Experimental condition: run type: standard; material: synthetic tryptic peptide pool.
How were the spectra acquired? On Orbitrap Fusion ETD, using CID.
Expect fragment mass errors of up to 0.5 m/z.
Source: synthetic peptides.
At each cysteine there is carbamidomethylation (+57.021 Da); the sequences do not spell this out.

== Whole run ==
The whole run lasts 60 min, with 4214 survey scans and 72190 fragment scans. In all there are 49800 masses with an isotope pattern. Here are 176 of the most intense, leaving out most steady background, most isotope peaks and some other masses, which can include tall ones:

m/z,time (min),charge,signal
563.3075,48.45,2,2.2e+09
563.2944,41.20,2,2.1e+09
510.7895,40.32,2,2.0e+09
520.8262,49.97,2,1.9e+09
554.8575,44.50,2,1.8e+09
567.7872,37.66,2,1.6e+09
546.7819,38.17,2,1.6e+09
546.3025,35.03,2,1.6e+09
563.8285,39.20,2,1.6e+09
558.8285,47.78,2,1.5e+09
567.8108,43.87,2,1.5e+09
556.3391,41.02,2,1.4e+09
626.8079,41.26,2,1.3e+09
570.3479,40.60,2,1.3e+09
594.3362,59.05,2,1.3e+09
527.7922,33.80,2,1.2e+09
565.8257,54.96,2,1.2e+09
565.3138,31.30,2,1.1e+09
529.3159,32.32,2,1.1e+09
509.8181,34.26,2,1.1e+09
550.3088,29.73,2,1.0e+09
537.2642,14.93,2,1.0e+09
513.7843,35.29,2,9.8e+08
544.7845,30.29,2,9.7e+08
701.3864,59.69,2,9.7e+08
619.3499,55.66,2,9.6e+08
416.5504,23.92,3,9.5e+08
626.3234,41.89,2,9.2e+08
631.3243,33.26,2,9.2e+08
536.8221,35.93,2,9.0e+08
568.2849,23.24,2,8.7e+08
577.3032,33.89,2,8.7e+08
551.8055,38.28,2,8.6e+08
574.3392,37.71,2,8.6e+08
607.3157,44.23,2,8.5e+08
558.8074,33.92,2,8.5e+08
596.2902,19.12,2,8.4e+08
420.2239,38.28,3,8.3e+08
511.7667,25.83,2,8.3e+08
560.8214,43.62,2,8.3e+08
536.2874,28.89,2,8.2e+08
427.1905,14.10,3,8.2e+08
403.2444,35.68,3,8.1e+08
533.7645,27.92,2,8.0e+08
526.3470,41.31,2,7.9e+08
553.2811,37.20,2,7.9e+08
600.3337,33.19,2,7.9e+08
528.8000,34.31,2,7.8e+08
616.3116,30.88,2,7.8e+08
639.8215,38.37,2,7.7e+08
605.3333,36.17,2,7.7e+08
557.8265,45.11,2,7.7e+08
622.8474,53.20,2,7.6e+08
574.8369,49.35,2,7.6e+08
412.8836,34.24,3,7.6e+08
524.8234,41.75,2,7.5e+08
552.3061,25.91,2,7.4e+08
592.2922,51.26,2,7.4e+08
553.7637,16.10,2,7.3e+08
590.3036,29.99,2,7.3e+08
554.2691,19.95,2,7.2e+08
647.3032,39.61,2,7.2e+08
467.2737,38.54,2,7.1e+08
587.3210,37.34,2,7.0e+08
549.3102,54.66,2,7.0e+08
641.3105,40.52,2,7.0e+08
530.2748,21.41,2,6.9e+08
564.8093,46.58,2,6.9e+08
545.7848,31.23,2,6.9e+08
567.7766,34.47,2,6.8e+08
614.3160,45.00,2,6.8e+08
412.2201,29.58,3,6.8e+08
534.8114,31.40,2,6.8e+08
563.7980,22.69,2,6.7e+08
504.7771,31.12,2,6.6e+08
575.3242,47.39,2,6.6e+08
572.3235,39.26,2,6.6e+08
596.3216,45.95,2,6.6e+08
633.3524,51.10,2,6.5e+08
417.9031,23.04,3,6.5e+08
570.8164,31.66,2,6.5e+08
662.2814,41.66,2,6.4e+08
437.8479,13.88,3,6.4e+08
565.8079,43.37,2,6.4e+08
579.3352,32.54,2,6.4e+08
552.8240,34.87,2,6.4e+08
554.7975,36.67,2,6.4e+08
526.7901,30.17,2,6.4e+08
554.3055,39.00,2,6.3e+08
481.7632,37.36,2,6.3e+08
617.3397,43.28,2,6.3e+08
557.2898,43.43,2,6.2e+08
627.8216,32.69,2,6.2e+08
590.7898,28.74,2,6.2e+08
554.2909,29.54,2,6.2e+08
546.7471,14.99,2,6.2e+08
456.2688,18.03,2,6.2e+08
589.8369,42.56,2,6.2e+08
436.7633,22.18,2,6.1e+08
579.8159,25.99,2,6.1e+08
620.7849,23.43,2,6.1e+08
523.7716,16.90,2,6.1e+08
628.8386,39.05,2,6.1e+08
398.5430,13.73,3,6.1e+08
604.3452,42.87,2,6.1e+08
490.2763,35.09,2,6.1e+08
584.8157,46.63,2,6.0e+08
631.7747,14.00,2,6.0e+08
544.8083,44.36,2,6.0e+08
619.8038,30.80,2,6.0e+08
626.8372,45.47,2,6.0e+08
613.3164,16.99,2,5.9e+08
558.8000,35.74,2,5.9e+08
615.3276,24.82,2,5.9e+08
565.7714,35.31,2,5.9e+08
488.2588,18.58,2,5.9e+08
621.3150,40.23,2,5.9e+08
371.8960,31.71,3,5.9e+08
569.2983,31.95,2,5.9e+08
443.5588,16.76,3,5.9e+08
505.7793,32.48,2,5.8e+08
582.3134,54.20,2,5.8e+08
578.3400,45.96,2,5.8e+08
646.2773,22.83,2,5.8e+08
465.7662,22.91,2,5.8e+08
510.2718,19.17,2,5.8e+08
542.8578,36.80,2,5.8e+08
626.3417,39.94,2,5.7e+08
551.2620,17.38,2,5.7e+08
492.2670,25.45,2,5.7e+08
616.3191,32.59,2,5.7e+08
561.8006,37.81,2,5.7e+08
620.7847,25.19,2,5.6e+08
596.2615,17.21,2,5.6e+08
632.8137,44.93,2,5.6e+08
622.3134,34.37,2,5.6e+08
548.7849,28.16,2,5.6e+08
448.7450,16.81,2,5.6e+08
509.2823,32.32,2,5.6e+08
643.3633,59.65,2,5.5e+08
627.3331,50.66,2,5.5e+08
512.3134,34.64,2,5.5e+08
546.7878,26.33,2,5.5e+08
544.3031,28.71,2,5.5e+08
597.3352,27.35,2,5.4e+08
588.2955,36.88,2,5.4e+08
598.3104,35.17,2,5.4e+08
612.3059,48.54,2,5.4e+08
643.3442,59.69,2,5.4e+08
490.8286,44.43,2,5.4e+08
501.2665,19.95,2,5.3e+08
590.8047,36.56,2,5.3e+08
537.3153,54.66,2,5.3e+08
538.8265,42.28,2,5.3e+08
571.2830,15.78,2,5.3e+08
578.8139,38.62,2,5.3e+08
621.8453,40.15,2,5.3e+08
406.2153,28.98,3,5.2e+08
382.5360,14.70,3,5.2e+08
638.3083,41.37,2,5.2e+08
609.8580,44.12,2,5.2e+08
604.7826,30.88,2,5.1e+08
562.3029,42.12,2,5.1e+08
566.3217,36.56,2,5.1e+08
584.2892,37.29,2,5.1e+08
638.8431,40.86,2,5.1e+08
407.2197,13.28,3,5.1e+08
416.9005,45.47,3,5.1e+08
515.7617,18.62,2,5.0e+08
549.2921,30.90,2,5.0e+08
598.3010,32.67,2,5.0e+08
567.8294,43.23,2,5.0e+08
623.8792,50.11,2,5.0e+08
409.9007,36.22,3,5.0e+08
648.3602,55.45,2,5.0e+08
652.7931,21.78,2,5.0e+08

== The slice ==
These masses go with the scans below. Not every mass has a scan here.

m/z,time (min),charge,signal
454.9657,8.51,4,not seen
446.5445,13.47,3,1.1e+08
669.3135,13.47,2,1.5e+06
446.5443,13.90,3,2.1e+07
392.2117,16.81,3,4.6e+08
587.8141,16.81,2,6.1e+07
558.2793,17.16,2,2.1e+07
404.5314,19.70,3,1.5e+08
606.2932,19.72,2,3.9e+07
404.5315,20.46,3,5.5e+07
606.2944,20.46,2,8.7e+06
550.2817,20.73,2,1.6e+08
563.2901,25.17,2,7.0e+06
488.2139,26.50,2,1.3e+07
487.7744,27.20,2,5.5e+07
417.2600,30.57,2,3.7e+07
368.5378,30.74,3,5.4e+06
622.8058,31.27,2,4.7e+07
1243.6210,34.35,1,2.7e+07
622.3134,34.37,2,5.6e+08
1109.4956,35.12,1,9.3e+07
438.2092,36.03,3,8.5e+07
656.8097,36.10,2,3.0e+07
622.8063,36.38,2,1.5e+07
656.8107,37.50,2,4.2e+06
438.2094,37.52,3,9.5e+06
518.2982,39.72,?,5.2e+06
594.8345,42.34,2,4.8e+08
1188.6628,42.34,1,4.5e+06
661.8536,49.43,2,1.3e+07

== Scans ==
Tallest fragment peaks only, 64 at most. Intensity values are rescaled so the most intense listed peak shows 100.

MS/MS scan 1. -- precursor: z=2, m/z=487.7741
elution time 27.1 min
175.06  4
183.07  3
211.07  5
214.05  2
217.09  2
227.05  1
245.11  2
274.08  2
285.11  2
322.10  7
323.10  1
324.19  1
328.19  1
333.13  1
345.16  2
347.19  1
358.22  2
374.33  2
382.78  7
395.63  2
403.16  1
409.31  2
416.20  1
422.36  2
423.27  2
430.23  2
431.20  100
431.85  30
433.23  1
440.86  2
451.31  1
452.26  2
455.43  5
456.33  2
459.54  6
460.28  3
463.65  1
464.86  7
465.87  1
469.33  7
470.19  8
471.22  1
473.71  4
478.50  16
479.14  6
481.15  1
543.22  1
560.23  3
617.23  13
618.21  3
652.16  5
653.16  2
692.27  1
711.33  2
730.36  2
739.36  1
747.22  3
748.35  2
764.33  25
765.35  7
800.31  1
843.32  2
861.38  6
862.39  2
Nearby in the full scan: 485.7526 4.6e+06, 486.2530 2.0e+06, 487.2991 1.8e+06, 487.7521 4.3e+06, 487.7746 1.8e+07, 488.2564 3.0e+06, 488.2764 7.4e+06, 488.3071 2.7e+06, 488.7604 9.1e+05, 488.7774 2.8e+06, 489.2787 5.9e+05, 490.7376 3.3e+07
Interpretation: IPFGQSAVR
Confidence: firm
Ion assignments:
y8²⁺	431.20
y7	764.33
parent-H2O²⁺	478.50
y6	617.23
y7²⁺	382.78
y7 isotope	765.35
y8	861.38
b2	211.07
y1	175.06
y6 isotope	618.21
a2	183.07
y7-NH3	747.22
y5	560.23
b3	358.22
y8-H2O	843.32
y8 isotope	862.39

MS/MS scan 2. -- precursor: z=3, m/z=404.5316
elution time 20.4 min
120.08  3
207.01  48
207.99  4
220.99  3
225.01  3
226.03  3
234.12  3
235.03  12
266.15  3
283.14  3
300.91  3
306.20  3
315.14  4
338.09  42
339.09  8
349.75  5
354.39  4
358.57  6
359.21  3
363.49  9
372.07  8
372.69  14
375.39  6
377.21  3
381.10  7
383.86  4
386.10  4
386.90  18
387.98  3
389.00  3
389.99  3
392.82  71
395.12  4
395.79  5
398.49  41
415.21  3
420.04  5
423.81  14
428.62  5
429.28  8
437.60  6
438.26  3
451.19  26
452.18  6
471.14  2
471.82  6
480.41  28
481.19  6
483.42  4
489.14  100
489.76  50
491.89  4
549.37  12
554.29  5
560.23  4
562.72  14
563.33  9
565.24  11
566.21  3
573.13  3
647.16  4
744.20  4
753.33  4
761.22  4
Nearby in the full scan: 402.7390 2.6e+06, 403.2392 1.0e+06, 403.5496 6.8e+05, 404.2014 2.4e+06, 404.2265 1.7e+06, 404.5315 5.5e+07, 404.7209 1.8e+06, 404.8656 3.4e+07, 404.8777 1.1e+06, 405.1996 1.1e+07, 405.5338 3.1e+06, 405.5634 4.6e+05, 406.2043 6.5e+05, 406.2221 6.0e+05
Interpretation: SFSHSTNLYR
Confidence: firm
Ion assignments:
y8²⁺	489.14
a2	207.01
y2	338.09
parent-H2O³⁺	398.49
y8-H2O²⁺	480.41
y3	451.19
y9²⁺	562.72
b2	235.03
y4	565.24
y3 isotope	452.18
b7	761.22
y6	753.33
b6	647.16
y4 isotope	566.21
F immonium	120.08

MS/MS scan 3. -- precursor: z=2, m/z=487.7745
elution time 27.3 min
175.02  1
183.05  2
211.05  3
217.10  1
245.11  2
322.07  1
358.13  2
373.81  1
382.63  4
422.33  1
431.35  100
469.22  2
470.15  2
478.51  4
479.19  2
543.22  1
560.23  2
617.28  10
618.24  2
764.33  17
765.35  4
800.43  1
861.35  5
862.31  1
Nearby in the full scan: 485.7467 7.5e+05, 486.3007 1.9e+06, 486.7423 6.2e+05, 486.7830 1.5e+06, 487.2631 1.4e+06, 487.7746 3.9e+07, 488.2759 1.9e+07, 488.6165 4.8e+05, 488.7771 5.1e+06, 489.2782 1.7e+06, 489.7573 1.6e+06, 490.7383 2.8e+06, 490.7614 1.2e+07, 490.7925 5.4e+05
The same precursor as scan 1 and at about the same time. Shared peaks include scan 1's b3, y1, y5, y6, y7, y7²⁺, y8 and y8²⁺.
Interpretation: IPFGQSAVR
Confidence: firm
Ion assignments:
y8²⁺	431.35
y7	764.33
y6	617.28
y8	861.35
y7²⁺	382.63
y7 isotope	765.35
b2	211.05
y6 isotope	618.24
y5	560.23
a2	183.05
b3	358.13
y8 isotope	862.31
y1	175.02

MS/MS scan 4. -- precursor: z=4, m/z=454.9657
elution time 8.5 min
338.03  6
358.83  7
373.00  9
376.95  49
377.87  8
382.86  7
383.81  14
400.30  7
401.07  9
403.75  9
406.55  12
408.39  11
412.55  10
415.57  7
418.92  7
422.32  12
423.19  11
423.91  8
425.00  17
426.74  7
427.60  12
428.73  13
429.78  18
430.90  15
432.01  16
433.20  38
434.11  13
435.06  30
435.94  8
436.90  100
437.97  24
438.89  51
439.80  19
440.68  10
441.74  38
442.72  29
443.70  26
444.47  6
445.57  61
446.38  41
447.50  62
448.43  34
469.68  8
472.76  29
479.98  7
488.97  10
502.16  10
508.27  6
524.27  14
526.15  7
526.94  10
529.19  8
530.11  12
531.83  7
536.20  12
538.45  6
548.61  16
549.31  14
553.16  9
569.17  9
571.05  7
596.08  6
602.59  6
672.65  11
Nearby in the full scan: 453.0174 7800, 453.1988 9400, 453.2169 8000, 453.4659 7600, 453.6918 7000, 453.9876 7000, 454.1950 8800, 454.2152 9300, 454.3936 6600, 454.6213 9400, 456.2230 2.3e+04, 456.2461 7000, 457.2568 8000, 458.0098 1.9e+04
Interpretation: ESPCRDSLESSPVEPK
Confidence: good
Ion assignments:
y8²⁺	436.90

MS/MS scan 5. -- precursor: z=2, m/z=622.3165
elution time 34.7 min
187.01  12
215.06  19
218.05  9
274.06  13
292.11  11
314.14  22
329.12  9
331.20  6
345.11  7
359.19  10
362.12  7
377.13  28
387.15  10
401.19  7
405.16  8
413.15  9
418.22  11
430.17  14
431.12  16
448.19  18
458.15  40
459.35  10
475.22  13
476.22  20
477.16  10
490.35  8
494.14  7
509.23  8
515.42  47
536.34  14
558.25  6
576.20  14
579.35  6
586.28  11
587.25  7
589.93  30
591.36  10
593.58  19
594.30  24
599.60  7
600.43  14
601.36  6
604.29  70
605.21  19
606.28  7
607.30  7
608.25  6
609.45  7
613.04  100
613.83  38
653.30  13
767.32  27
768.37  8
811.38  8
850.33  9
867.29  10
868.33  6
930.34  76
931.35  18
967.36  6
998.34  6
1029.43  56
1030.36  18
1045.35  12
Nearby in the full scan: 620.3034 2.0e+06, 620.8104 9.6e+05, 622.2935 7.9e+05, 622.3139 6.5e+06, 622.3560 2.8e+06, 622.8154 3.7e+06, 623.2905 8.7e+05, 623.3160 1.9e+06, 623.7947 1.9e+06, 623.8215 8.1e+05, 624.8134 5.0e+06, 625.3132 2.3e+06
Interpretation: DVVYNYITEK
Confidence: firm
Ion assignments:
parent-H2O²⁺	613.04
y7	930.34
y8	1029.43
y8²⁺	515.42
y3	377.13
y6	767.32
b3	314.14
b2	215.06
y8 isotope	1030.36
y7 isotope	931.35
y5	653.30
a2	187.01
y3-H2O	359.19
b7	867.29
b5	591.36
b4	477.16
b7-NH3	850.33
y4	490.35
y6 isotope	768.37
b7 isotope	868.33

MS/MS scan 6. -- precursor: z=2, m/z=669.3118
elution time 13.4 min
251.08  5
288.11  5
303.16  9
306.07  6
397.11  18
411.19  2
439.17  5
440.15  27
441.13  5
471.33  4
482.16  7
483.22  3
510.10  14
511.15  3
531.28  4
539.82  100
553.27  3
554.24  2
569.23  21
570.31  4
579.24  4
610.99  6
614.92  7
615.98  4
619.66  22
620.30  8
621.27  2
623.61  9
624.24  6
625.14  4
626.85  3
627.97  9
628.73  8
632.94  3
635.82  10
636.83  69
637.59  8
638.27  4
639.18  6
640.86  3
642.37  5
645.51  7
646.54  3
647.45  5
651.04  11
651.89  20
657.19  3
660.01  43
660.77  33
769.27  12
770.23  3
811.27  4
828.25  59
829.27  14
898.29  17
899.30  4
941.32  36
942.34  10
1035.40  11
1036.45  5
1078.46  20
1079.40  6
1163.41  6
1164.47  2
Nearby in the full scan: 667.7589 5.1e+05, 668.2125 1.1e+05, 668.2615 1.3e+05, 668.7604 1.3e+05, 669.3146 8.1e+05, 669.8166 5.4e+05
Interpretation: VCHLCVEHQR
Confidence: firm
Ion assignments:
y8²⁺	539.82
y6	828.25
parent-H2O²⁺	660.01
y7	941.32
y3	440.15
y9²⁺	619.66
y4	569.23
y8	1078.46
b3	397.11
b7	898.29
y6 isotope	829.27
b4	510.10
b6	769.27
b8	1035.40
y7 isotope	942.34
y2	303.16
a4	482.16
y8 isotope	1079.40
b9	1163.41
y3 isotope	441.13
b8 isotope	1036.45
y7²⁺	471.33
y6-NH3	811.27
b7 isotope	899.30
y4 isotope	570.31
b4 isotope	511.15
b6 isotope	770.23
b9 isotope	1164.47

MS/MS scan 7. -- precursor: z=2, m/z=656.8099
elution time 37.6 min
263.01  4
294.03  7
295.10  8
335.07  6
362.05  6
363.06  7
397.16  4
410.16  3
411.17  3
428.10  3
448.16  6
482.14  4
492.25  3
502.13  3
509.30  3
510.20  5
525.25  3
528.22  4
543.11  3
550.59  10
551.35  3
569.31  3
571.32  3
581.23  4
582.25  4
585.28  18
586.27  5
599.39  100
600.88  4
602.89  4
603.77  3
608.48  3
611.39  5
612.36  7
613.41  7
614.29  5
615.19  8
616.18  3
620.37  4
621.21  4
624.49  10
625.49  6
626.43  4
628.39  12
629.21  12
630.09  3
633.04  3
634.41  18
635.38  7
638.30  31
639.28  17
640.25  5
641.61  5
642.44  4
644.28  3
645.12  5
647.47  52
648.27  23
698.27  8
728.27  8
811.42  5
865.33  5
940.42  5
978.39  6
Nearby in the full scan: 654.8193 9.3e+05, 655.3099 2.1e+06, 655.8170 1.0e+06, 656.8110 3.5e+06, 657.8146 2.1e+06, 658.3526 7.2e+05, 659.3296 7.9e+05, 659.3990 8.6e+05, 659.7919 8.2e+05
Interpretation: DPCELLHLCR
Confidence: firm
Ion assignments:
y9²⁺	599.39
parent-H2O²⁺	647.47
y4	585.28
y8²⁺	550.59
b5	615.19
y5	698.27
b6	728.27
y2	335.07
y3	448.16
b8	978.39
b7	865.33
y6	811.42
y7	940.42
y4 isotope	586.27
b4	502.13
b5 isotope	616.18

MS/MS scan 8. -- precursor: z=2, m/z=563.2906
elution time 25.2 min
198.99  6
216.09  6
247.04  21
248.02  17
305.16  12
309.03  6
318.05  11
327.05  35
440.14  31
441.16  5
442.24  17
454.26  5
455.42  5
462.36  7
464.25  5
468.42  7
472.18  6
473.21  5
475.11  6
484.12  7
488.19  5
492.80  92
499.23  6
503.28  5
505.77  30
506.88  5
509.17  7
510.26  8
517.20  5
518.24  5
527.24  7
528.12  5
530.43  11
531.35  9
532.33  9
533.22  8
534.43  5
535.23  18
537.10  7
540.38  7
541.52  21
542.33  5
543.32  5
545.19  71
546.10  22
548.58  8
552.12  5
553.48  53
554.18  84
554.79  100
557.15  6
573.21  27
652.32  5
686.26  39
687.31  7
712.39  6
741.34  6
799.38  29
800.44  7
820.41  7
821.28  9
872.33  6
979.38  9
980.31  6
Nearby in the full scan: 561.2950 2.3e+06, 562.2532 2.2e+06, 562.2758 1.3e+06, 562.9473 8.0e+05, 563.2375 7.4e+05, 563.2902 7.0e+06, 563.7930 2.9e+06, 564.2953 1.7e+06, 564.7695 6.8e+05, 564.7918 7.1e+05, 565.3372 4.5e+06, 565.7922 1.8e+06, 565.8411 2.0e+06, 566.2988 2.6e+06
Interpretation: (+26.02)-DGQLLMHGTK
Confidence: fair
Ion assignments:
y9²⁺	492.80
parent-H2O²⁺	554.18
y6	686.26
b3	327.05
b4	440.14
y7	799.38
y5	573.21
b5-H2O	535.23
y4	442.24
y3	305.16
b7	821.28
b9	979.38
y6 isotope	687.31
y7 isotope	800.44
b3-H2O	309.03
b9 isotope	980.31
b2	198.99
y8²⁺	464.25
b4 isotope	441.16

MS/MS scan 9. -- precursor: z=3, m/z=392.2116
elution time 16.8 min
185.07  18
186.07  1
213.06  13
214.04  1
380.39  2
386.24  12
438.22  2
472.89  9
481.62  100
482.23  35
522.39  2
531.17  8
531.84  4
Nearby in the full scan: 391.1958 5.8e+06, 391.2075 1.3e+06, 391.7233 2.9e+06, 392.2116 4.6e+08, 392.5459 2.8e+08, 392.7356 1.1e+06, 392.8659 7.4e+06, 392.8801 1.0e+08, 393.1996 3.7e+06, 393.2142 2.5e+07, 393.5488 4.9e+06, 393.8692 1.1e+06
Interpretation: LVSSFQQHTK
Confidence: good
Ion assignments:
y8²⁺	481.62
a2	185.07
b2	213.06
y8-H2O²⁺	472.89
y9²⁺	531.17
y9-H2O²⁺	522.39

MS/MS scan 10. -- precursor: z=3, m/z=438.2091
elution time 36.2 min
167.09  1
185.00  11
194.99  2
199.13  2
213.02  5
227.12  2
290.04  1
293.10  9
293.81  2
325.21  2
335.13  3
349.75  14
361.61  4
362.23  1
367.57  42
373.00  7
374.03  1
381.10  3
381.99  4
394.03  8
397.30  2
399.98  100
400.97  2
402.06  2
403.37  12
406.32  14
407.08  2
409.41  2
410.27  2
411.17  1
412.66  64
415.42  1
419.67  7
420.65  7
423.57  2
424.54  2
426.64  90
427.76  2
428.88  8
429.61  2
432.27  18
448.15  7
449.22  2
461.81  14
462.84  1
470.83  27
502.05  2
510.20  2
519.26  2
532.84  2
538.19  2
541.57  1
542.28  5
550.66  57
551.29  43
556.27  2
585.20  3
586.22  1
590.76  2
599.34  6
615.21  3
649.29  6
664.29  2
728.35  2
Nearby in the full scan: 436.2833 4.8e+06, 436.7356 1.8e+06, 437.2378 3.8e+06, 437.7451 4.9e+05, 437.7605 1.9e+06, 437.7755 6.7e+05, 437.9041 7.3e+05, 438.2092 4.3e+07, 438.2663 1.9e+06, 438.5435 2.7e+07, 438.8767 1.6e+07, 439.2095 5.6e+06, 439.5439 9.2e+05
The same neutral mass as scan 7, in a different charge state. Recurring here: that scan's b5, b6, y2, y3, y4, y8²⁺ and y9²⁺.
Interpretation: DPCELLHLCR
Confidence: firm
Ion assignments:
y9³⁺	399.98
y8²⁺	550.66
y8³⁺	367.57
y7²⁺	470.83
parent-H2O³⁺	432.27
y6²⁺	406.32
y7-H2O²⁺	461.81
y5²⁺	349.75
a2	185.00
y4²⁺	293.10
y3	448.15
b3	373.00
y9²⁺	599.34
b2	213.02
y4	585.20
b5	615.21
y2	335.13
b6	728.35
y3 isotope	449.22
b3 isotope	374.03
y4 isotope	586.22

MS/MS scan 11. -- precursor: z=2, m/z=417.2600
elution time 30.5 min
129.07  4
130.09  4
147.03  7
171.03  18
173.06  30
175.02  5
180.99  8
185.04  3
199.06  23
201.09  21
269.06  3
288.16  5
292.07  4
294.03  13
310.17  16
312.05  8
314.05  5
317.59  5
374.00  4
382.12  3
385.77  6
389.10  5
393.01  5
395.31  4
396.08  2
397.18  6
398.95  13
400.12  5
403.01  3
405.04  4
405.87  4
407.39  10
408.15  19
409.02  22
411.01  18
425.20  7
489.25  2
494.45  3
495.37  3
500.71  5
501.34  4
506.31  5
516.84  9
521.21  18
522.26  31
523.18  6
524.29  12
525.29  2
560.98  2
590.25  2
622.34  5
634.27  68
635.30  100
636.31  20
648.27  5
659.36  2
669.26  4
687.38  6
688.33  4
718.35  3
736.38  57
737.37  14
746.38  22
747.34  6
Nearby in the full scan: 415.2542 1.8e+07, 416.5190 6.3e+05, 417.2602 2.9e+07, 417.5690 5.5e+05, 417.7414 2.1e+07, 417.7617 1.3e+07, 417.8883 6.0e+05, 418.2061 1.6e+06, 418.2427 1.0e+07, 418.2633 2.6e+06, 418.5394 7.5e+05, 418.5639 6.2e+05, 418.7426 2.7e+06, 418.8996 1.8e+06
Interpretation: PTILVYK
Confidence: firm
Ion assignments:
y5	635.30
y6	736.38
y4	522.26
b2	199.06
y5 isotope	636.31
parent-H2O²⁺	408.15
a2	171.03
y2	310.17
y6 isotope	737.37
b3-H2O	294.03
b5	524.29
b3	312.05
b2-H2O	180.99
b4	425.20
y1	147.03
y4 isotope	523.18
a4	397.18
b6	687.38
b5-H2O	506.31
b6-H2O	669.26
y1-NH3	130.09
y2-H2O	292.07
y1-H2O	129.07
y6-H2O	718.35
a6	659.36
b5 isotope	525.29

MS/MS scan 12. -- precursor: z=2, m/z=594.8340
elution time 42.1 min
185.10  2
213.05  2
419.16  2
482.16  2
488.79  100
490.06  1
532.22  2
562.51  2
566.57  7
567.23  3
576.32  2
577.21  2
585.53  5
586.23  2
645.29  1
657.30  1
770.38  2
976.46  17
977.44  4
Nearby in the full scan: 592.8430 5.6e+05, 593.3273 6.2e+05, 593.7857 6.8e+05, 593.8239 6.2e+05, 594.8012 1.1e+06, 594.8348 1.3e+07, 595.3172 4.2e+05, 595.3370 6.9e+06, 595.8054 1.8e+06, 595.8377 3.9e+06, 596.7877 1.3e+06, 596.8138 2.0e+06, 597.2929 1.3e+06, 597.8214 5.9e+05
Interpretation: LVPYALLDER
Confidence: good
Ion assignments:
y8²⁺	488.79
y8	976.46
y8 isotope	977.44
b2	213.05
y3	419.16
b7	770.38
a2	185.10
y4	532.22
b6	657.30

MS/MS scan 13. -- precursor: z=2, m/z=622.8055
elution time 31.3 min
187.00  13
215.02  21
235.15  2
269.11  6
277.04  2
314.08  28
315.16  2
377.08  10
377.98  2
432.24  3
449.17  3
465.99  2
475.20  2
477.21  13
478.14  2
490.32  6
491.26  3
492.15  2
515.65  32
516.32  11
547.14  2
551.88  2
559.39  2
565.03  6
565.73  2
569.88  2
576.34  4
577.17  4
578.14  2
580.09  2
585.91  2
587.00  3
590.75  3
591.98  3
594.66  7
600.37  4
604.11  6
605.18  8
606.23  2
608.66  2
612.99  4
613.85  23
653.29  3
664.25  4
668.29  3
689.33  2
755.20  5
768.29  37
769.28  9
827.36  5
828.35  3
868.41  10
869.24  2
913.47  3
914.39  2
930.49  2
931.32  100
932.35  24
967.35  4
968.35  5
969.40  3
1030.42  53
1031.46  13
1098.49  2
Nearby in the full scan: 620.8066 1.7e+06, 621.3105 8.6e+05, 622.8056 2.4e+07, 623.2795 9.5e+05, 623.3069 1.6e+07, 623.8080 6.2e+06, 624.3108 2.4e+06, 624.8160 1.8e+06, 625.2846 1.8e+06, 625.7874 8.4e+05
Compared with scan 5, this peptide measures about 0.98 Da heavier. The peaks in common include that scan's b2, b3, b4, y3, y4, y5 and y8²⁺.
Interpretation: DVVYN(+0.98)YITEK
Confidence: firm
Ion assignments:
y7	931.32
y8	1030.42
y6	768.29
y8²⁺	515.65
b3	314.08
y7 isotope	932.35
parent-H2O²⁺	613.85
b2	215.02
b4	477.21
y8 isotope	1031.46
a2	187.00
b7	868.41
y3	377.08
y6 isotope	769.28
y4	490.32
b6	755.20
y5	653.29
b8	969.40
a4	449.17
b9	1098.49
b7 isotope	869.24
b4 isotope	478.14
y3 isotope	377.98

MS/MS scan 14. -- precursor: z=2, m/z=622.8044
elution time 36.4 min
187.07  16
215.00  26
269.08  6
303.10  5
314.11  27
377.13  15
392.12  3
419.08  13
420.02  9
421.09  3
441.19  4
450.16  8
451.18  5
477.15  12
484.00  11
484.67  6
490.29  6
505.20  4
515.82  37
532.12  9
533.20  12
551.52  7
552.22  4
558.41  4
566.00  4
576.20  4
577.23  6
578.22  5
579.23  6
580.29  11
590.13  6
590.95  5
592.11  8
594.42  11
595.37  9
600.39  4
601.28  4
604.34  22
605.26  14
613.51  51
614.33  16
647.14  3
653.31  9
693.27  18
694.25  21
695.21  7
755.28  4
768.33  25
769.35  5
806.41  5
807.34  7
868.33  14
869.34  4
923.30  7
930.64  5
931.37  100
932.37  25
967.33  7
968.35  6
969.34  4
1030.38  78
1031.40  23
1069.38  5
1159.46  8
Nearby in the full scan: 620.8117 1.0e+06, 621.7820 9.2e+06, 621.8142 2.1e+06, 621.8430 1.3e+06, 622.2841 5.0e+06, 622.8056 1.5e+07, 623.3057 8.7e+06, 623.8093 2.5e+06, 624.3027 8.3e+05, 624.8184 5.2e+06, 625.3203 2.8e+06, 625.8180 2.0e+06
Same precursor as scan 13, but 5 min later. The peaks in common include that scan's b7, y3, y4, y5, y6, y7, y8 and y8²⁺.
Interpretation: DVVYN(+0.98)YITEK
Confidence: firm
Ion assignments:
y7	931.37
y8	1030.38
parent-H2O²⁺	613.51
y8²⁺	515.82
b3	314.11
b2	215.00
y7 isotope	932.37
y6	768.33
y8 isotope	1031.40
a2	187.07
y3	377.13
b7	868.33
b4	477.15
y5	653.31
b5	592.11
y4	490.29
y6 isotope	769.35
b6	755.28
b7 isotope	869.34

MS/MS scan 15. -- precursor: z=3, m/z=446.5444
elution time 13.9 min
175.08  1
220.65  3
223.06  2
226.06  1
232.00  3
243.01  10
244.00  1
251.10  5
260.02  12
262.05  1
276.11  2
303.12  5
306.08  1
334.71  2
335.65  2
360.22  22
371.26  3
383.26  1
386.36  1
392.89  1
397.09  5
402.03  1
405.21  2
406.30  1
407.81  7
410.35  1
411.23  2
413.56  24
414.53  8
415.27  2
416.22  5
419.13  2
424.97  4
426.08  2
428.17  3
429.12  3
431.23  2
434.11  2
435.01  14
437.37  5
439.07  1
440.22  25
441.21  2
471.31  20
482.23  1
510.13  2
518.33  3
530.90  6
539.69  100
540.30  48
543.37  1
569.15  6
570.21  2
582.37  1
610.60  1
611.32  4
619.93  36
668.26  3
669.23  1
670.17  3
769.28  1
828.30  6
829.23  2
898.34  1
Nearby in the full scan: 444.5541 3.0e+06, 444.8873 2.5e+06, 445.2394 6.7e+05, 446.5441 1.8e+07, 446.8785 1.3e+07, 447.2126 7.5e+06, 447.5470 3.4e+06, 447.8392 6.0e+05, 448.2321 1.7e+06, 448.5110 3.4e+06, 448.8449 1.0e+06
The same neutral mass as scan 6, in a different charge state and at about the same time. Recurring here: that scan's b4, y2, y3, y4, y6, y7²⁺, y8²⁺ and y9²⁺.
Interpretation: VCHLCVEHQR
Confidence: firm
Ion assignments:
y8²⁺	539.69
y9²⁺	619.93
y3	440.22
y9³⁺	413.56
y8³⁺	360.22
y7²⁺	471.31
b2	260.02
b2-NH3	243.01
y4	569.15
y6	828.30
b3	397.09
y2	303.12
y3²⁺	220.65
b8²⁺	518.33
y5	668.26
a2	232.00
b5	670.17
y6 isotope	829.23
y3 isotope	441.21
b4	510.13
y4 isotope	570.21
y5 isotope	669.23

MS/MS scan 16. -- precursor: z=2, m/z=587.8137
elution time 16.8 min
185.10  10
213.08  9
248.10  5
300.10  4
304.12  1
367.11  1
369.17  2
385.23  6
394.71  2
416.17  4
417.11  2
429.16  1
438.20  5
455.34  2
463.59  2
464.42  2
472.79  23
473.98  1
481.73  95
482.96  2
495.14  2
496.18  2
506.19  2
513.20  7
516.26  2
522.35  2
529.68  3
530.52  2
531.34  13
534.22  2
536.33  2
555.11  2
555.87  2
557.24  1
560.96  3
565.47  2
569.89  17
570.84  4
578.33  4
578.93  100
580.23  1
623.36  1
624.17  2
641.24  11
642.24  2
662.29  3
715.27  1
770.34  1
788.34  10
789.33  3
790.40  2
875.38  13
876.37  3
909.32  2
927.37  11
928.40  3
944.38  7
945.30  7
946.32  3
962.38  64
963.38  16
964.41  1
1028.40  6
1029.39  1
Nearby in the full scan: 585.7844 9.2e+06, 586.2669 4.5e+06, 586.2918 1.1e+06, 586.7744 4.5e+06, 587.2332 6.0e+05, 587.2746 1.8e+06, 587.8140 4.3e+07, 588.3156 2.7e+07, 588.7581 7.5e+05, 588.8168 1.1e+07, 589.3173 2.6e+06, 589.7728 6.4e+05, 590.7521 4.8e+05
Same neutral mass as scan 9, in a different charge state and at about the same time. Shared peaks include that scan's b2, y8²⁺ and y9²⁺.
Interpretation: LVSSFQQHTK
Confidence: firm
Ion assignments:
parent-H2O²⁺	578.93
y8²⁺	481.73
y8	962.38
y8-H2O²⁺	472.79
y8 isotope	963.38
y7	875.38
y9²⁺	531.34
y5	641.24
b8	927.37
y6	788.34
a2	185.10
b2	213.08
y8-NH3	945.30
y4	513.20
y8-H2O	944.38
b9	1028.40
y3	385.23
y7²⁺	438.20
y2	248.10
b3	300.10
y7 isotope	876.37
y8-NH3 isotope	946.32
b8 isotope	928.40
y6 isotope	789.33
b6	662.29
b5	534.22
y5 isotope	642.24
y6²⁺	394.71
y4-H2O	495.14
b8-H2O	909.32
b4-H2O	369.17
b5-H2O	516.26
b9 isotope	1029.39

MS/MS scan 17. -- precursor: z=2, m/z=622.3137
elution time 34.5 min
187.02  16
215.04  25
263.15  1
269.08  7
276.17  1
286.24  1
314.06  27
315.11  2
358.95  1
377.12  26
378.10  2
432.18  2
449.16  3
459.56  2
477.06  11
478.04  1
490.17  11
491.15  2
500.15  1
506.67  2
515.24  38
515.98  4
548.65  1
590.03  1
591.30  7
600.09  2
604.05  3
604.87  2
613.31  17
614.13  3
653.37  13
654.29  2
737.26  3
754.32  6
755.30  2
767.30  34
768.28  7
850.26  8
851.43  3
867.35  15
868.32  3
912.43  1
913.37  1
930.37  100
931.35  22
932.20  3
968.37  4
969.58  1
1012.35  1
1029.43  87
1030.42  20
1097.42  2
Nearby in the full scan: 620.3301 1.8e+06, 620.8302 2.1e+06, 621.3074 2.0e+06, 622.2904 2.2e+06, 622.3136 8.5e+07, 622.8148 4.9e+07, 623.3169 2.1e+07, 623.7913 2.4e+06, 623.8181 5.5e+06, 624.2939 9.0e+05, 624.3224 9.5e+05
Same precursor as scan 5 and at about the same time. The peaks in common include scan 5's b7, y3, y4, y5, y6, y7, y8 and y8²⁺.
Interpretation: DVVYNYITEK
Confidence: firm
Ion assignments:
y7	930.37
y8	1029.43
y8²⁺	515.24
y6	767.30
b3	314.06
y3	377.12
b2	215.04
y7 isotope	931.35
y8 isotope	1030.42
parent-H2O²⁺	613.31
a2	187.02
b7	867.35
y5	653.37
b4	477.06
y4	490.17
b7-NH3	850.26
b5	591.30
y6 isotope	768.28
b6	754.32
b8	968.37
b7 isotope	868.32
b7-NH3 isotope	851.43
b6-NH3	737.26
a4	449.16
y3 isotope	378.10
y5 isotope	654.29
y4 isotope	491.15
b9	1097.42
b6 isotope	755.30
b4 isotope	478.04

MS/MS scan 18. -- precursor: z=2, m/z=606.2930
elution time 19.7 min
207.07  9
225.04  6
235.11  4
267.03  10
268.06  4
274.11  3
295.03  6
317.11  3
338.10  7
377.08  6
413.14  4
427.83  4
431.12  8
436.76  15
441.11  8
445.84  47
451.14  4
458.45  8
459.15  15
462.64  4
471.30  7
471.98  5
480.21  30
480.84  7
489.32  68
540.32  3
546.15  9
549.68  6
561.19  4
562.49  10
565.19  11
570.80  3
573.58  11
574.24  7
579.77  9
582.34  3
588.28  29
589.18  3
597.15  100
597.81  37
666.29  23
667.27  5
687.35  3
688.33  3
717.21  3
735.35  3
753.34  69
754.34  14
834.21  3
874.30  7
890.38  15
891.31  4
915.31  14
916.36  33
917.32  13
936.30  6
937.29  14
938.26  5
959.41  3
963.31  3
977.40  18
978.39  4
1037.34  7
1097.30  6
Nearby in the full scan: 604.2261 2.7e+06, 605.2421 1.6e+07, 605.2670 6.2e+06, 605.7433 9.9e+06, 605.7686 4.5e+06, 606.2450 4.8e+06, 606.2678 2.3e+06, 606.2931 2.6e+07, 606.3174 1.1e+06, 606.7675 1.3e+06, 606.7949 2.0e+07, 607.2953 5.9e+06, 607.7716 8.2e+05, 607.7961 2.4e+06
The same neutral mass as scan 2, at another charge. Shared peaks include scan 2's b2, y2, y3, y4, y6 and y8²⁺.
Interpretation: SFSHSTNLYR
Confidence: firm
Ion assignments:
parent-H2O²⁺	597.15
y6	753.34
y8²⁺	489.32
y7²⁺	445.84
y8-H2O²⁺	480.21
y5	666.29
y8	977.40
y7-H2O²⁺	436.76
y7	890.38
b4	459.15
y6 isotope	754.34
y4	565.19
a2	207.07
b5	546.15
a4	431.12
b4-H2O	441.11
b8	874.30
b9	1037.34
y2	338.10
y5 isotope	667.27
y7 isotope	891.31
y3	451.14
y8 isotope	978.39
b2	235.11
y6-H2O	735.35
y8-H2O	959.41

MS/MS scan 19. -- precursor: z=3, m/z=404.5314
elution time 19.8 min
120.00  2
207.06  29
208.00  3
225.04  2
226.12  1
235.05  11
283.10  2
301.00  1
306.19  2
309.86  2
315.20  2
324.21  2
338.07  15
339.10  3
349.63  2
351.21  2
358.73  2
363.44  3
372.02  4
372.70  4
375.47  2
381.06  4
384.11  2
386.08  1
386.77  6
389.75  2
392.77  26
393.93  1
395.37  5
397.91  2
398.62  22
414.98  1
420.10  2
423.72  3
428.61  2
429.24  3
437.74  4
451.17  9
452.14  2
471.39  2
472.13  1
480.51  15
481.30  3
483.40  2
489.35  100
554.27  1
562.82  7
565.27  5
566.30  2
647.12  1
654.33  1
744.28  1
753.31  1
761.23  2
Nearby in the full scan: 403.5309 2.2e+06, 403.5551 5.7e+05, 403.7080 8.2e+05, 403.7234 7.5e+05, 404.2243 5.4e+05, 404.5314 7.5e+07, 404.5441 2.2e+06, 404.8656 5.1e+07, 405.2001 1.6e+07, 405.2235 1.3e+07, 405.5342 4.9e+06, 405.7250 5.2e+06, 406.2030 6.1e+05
Same precursor as scan 2. The peaks in common include that scan's b2, b7, y2, y3, y4, y8²⁺ and y9²⁺.
Interpretation: SFSHSTNLYR
Confidence: firm
Ion assignments:
y8²⁺	489.35
a2	207.06
parent-H2O³⁺	398.62
y8-H2O²⁺ or y8-NH3²⁺	480.51
y2	338.07
b2	235.05
y3	451.17
y9²⁺	562.82
y4	565.27
b7²⁺	381.06
b8²⁺	437.74
b6-H2O²⁺	315.20
b7	761.23
y4²⁺	283.10
y3 isotope	452.14
y4 isotope	566.30

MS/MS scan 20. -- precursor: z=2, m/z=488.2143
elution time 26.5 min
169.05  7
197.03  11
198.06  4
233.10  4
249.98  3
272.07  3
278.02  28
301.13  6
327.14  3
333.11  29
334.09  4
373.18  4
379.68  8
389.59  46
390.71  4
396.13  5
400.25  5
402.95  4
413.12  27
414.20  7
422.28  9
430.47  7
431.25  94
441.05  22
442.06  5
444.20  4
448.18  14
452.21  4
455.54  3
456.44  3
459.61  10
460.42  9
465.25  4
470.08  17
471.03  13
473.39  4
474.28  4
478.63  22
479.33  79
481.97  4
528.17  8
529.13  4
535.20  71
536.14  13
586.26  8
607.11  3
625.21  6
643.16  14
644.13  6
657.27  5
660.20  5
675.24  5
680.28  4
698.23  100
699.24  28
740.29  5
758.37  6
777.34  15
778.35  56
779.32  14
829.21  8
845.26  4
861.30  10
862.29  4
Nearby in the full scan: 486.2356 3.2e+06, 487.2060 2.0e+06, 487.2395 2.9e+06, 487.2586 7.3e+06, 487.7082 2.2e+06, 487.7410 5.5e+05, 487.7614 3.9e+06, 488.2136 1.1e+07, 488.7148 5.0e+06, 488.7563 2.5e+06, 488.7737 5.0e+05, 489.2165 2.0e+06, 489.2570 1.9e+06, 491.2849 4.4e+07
Interpretation: GGYYSDWK
Confidence: firm
Ion assignments:
y5	698.23
y6²⁺	431.25
parent-H2O²⁺	479.33
y4	535.20
y2	333.11
b3	278.02
y5 isotope	699.24
a4	413.12
b4	441.05
y3	448.18
b6	643.16
y4 isotope	536.14
y6	861.30
y7²⁺	459.61
y6-H2O²⁺	422.28
b5	528.17
b7	829.21
b6-H2O	625.21
b6 isotope	644.13
b4 isotope	442.06
b5 isotope	529.13
y6 isotope	862.29
y5-H2O	680.28
a3	249.98

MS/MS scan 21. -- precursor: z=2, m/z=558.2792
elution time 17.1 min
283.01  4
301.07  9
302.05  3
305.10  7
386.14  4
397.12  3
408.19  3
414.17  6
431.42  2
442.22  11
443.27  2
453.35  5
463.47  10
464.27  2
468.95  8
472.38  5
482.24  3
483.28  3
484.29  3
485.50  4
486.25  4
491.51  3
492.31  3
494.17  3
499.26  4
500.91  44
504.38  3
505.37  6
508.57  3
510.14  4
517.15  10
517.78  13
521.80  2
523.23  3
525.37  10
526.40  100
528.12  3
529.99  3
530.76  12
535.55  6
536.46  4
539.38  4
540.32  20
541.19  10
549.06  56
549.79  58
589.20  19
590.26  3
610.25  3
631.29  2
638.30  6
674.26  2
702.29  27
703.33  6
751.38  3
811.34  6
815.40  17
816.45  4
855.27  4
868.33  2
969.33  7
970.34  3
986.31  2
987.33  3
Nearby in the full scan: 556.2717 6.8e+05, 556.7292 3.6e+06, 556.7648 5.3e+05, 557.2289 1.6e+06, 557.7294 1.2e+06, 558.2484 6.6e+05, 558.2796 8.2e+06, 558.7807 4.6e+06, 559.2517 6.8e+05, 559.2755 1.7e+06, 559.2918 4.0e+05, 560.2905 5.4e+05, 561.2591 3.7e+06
Interpretation: DGQLLM(+15.99)HGTK
Confidence: firm
Ion assignments:
parent-H2O²⁺	549.06
y9²⁺	500.91
y6	702.29
y5	589.20
y7	815.40
y4	442.22
b3	301.07
b9	969.33
y3	305.10
b4	414.17
b7	811.34
y6 isotope	703.33
b3-H2O	283.01
y7 isotope	816.45
a5	499.26
b5-NH3	510.14
a4	386.14
b4-NH3	397.12
b9 isotope	970.34
y5 isotope	590.26
b6	674.26
y4 isotope	443.27
b8	868.33

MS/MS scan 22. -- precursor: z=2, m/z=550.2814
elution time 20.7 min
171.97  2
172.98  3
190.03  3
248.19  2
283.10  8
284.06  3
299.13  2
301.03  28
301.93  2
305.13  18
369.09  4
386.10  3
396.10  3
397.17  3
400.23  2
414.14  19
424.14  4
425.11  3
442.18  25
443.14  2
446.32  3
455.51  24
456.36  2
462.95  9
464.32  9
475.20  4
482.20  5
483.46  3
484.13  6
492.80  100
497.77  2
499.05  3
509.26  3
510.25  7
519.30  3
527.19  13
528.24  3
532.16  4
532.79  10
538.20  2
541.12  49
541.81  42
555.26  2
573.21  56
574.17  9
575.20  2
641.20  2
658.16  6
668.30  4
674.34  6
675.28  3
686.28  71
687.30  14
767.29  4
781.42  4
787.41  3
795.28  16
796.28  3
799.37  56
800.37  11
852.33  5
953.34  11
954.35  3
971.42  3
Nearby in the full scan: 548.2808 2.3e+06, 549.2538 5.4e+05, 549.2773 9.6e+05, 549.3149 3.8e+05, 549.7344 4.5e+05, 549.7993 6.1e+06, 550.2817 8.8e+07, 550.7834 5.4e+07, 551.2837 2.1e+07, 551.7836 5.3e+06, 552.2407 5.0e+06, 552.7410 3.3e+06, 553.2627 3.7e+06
Against scan 21, the neutral mass is about 16.00 Da lighter. The peaks in common include scan 21's b3, b4, y3 and y4. Shifted by that mass: scan 21's b6 to 658.16, b7 to 795.28, b8 to 852.33, b9 to 953.34, y5 to 573.21.
Interpretation: DGQLLMHGTK
Confidence: firm
Ion assignments:
y9²⁺	492.80
y6	686.28
y7	799.37
y5	573.21
parent-H2O²⁺	541.12
b3	301.03
y4	442.18
b4	414.14
y3	305.13
b7	795.28
y6 isotope	687.30
b5	527.19
y7 isotope	800.37
b9	953.34
y8²⁺	464.32
y5 isotope	574.17
b3-H2O	283.10
b5-NH3	510.25
b6	658.16
b8	852.33
y4-H2O	424.14
y6-H2O	668.30
y7-H2O	781.42
a7	767.29
b7 isotope	796.28
b4-H2O	396.10
b2	172.98
b5 isotope	528.24
b5-H2O	509.26
a4	386.10
b9 isotope	954.35
y7²⁺	400.23
y2	248.19
y4 isotope	443.14
y5-H2O	555.26
b6-NH3	641.20

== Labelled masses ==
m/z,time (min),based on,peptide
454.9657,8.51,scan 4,ESPCRDSLESSPVEPK
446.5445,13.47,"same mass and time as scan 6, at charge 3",VCHLCVEHQR
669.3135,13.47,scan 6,VCHLCVEHQR
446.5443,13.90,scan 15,VCHLCVEHQR
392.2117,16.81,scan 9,LVSSFQQHTK
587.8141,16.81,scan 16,LVSSFQQHTK
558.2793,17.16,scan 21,DGQLLM(+15.99)HGTK
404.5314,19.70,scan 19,SFSHSTNLYR
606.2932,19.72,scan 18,SFSHSTNLYR
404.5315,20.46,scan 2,SFSHSTNLYR
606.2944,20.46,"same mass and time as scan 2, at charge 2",SFSHSTNLYR
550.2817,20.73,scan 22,DGQLLMHGTK
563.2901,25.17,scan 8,(+26.02)-DGQLLMHGTK (uncertain)
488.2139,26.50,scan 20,GGYYSDWK
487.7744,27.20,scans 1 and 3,IPFGQSAVR
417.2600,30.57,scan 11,PTILVYK
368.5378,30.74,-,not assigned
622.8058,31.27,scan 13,DVVYN(+0.98)YITEK
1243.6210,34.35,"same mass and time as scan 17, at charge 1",DVVYNYITEK
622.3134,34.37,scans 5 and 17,DVVYNYITEK
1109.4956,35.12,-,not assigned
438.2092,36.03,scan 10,DPCELLHLCR
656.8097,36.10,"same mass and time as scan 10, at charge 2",DPCELLHLCR
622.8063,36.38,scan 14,DVVYN(+0.98)YITEK
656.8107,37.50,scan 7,DPCELLHLCR
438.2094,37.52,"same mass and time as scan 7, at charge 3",DPCELLHLCR
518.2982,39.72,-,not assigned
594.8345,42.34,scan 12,LVPYALLDER
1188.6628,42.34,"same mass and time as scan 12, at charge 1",LVPYALLDER
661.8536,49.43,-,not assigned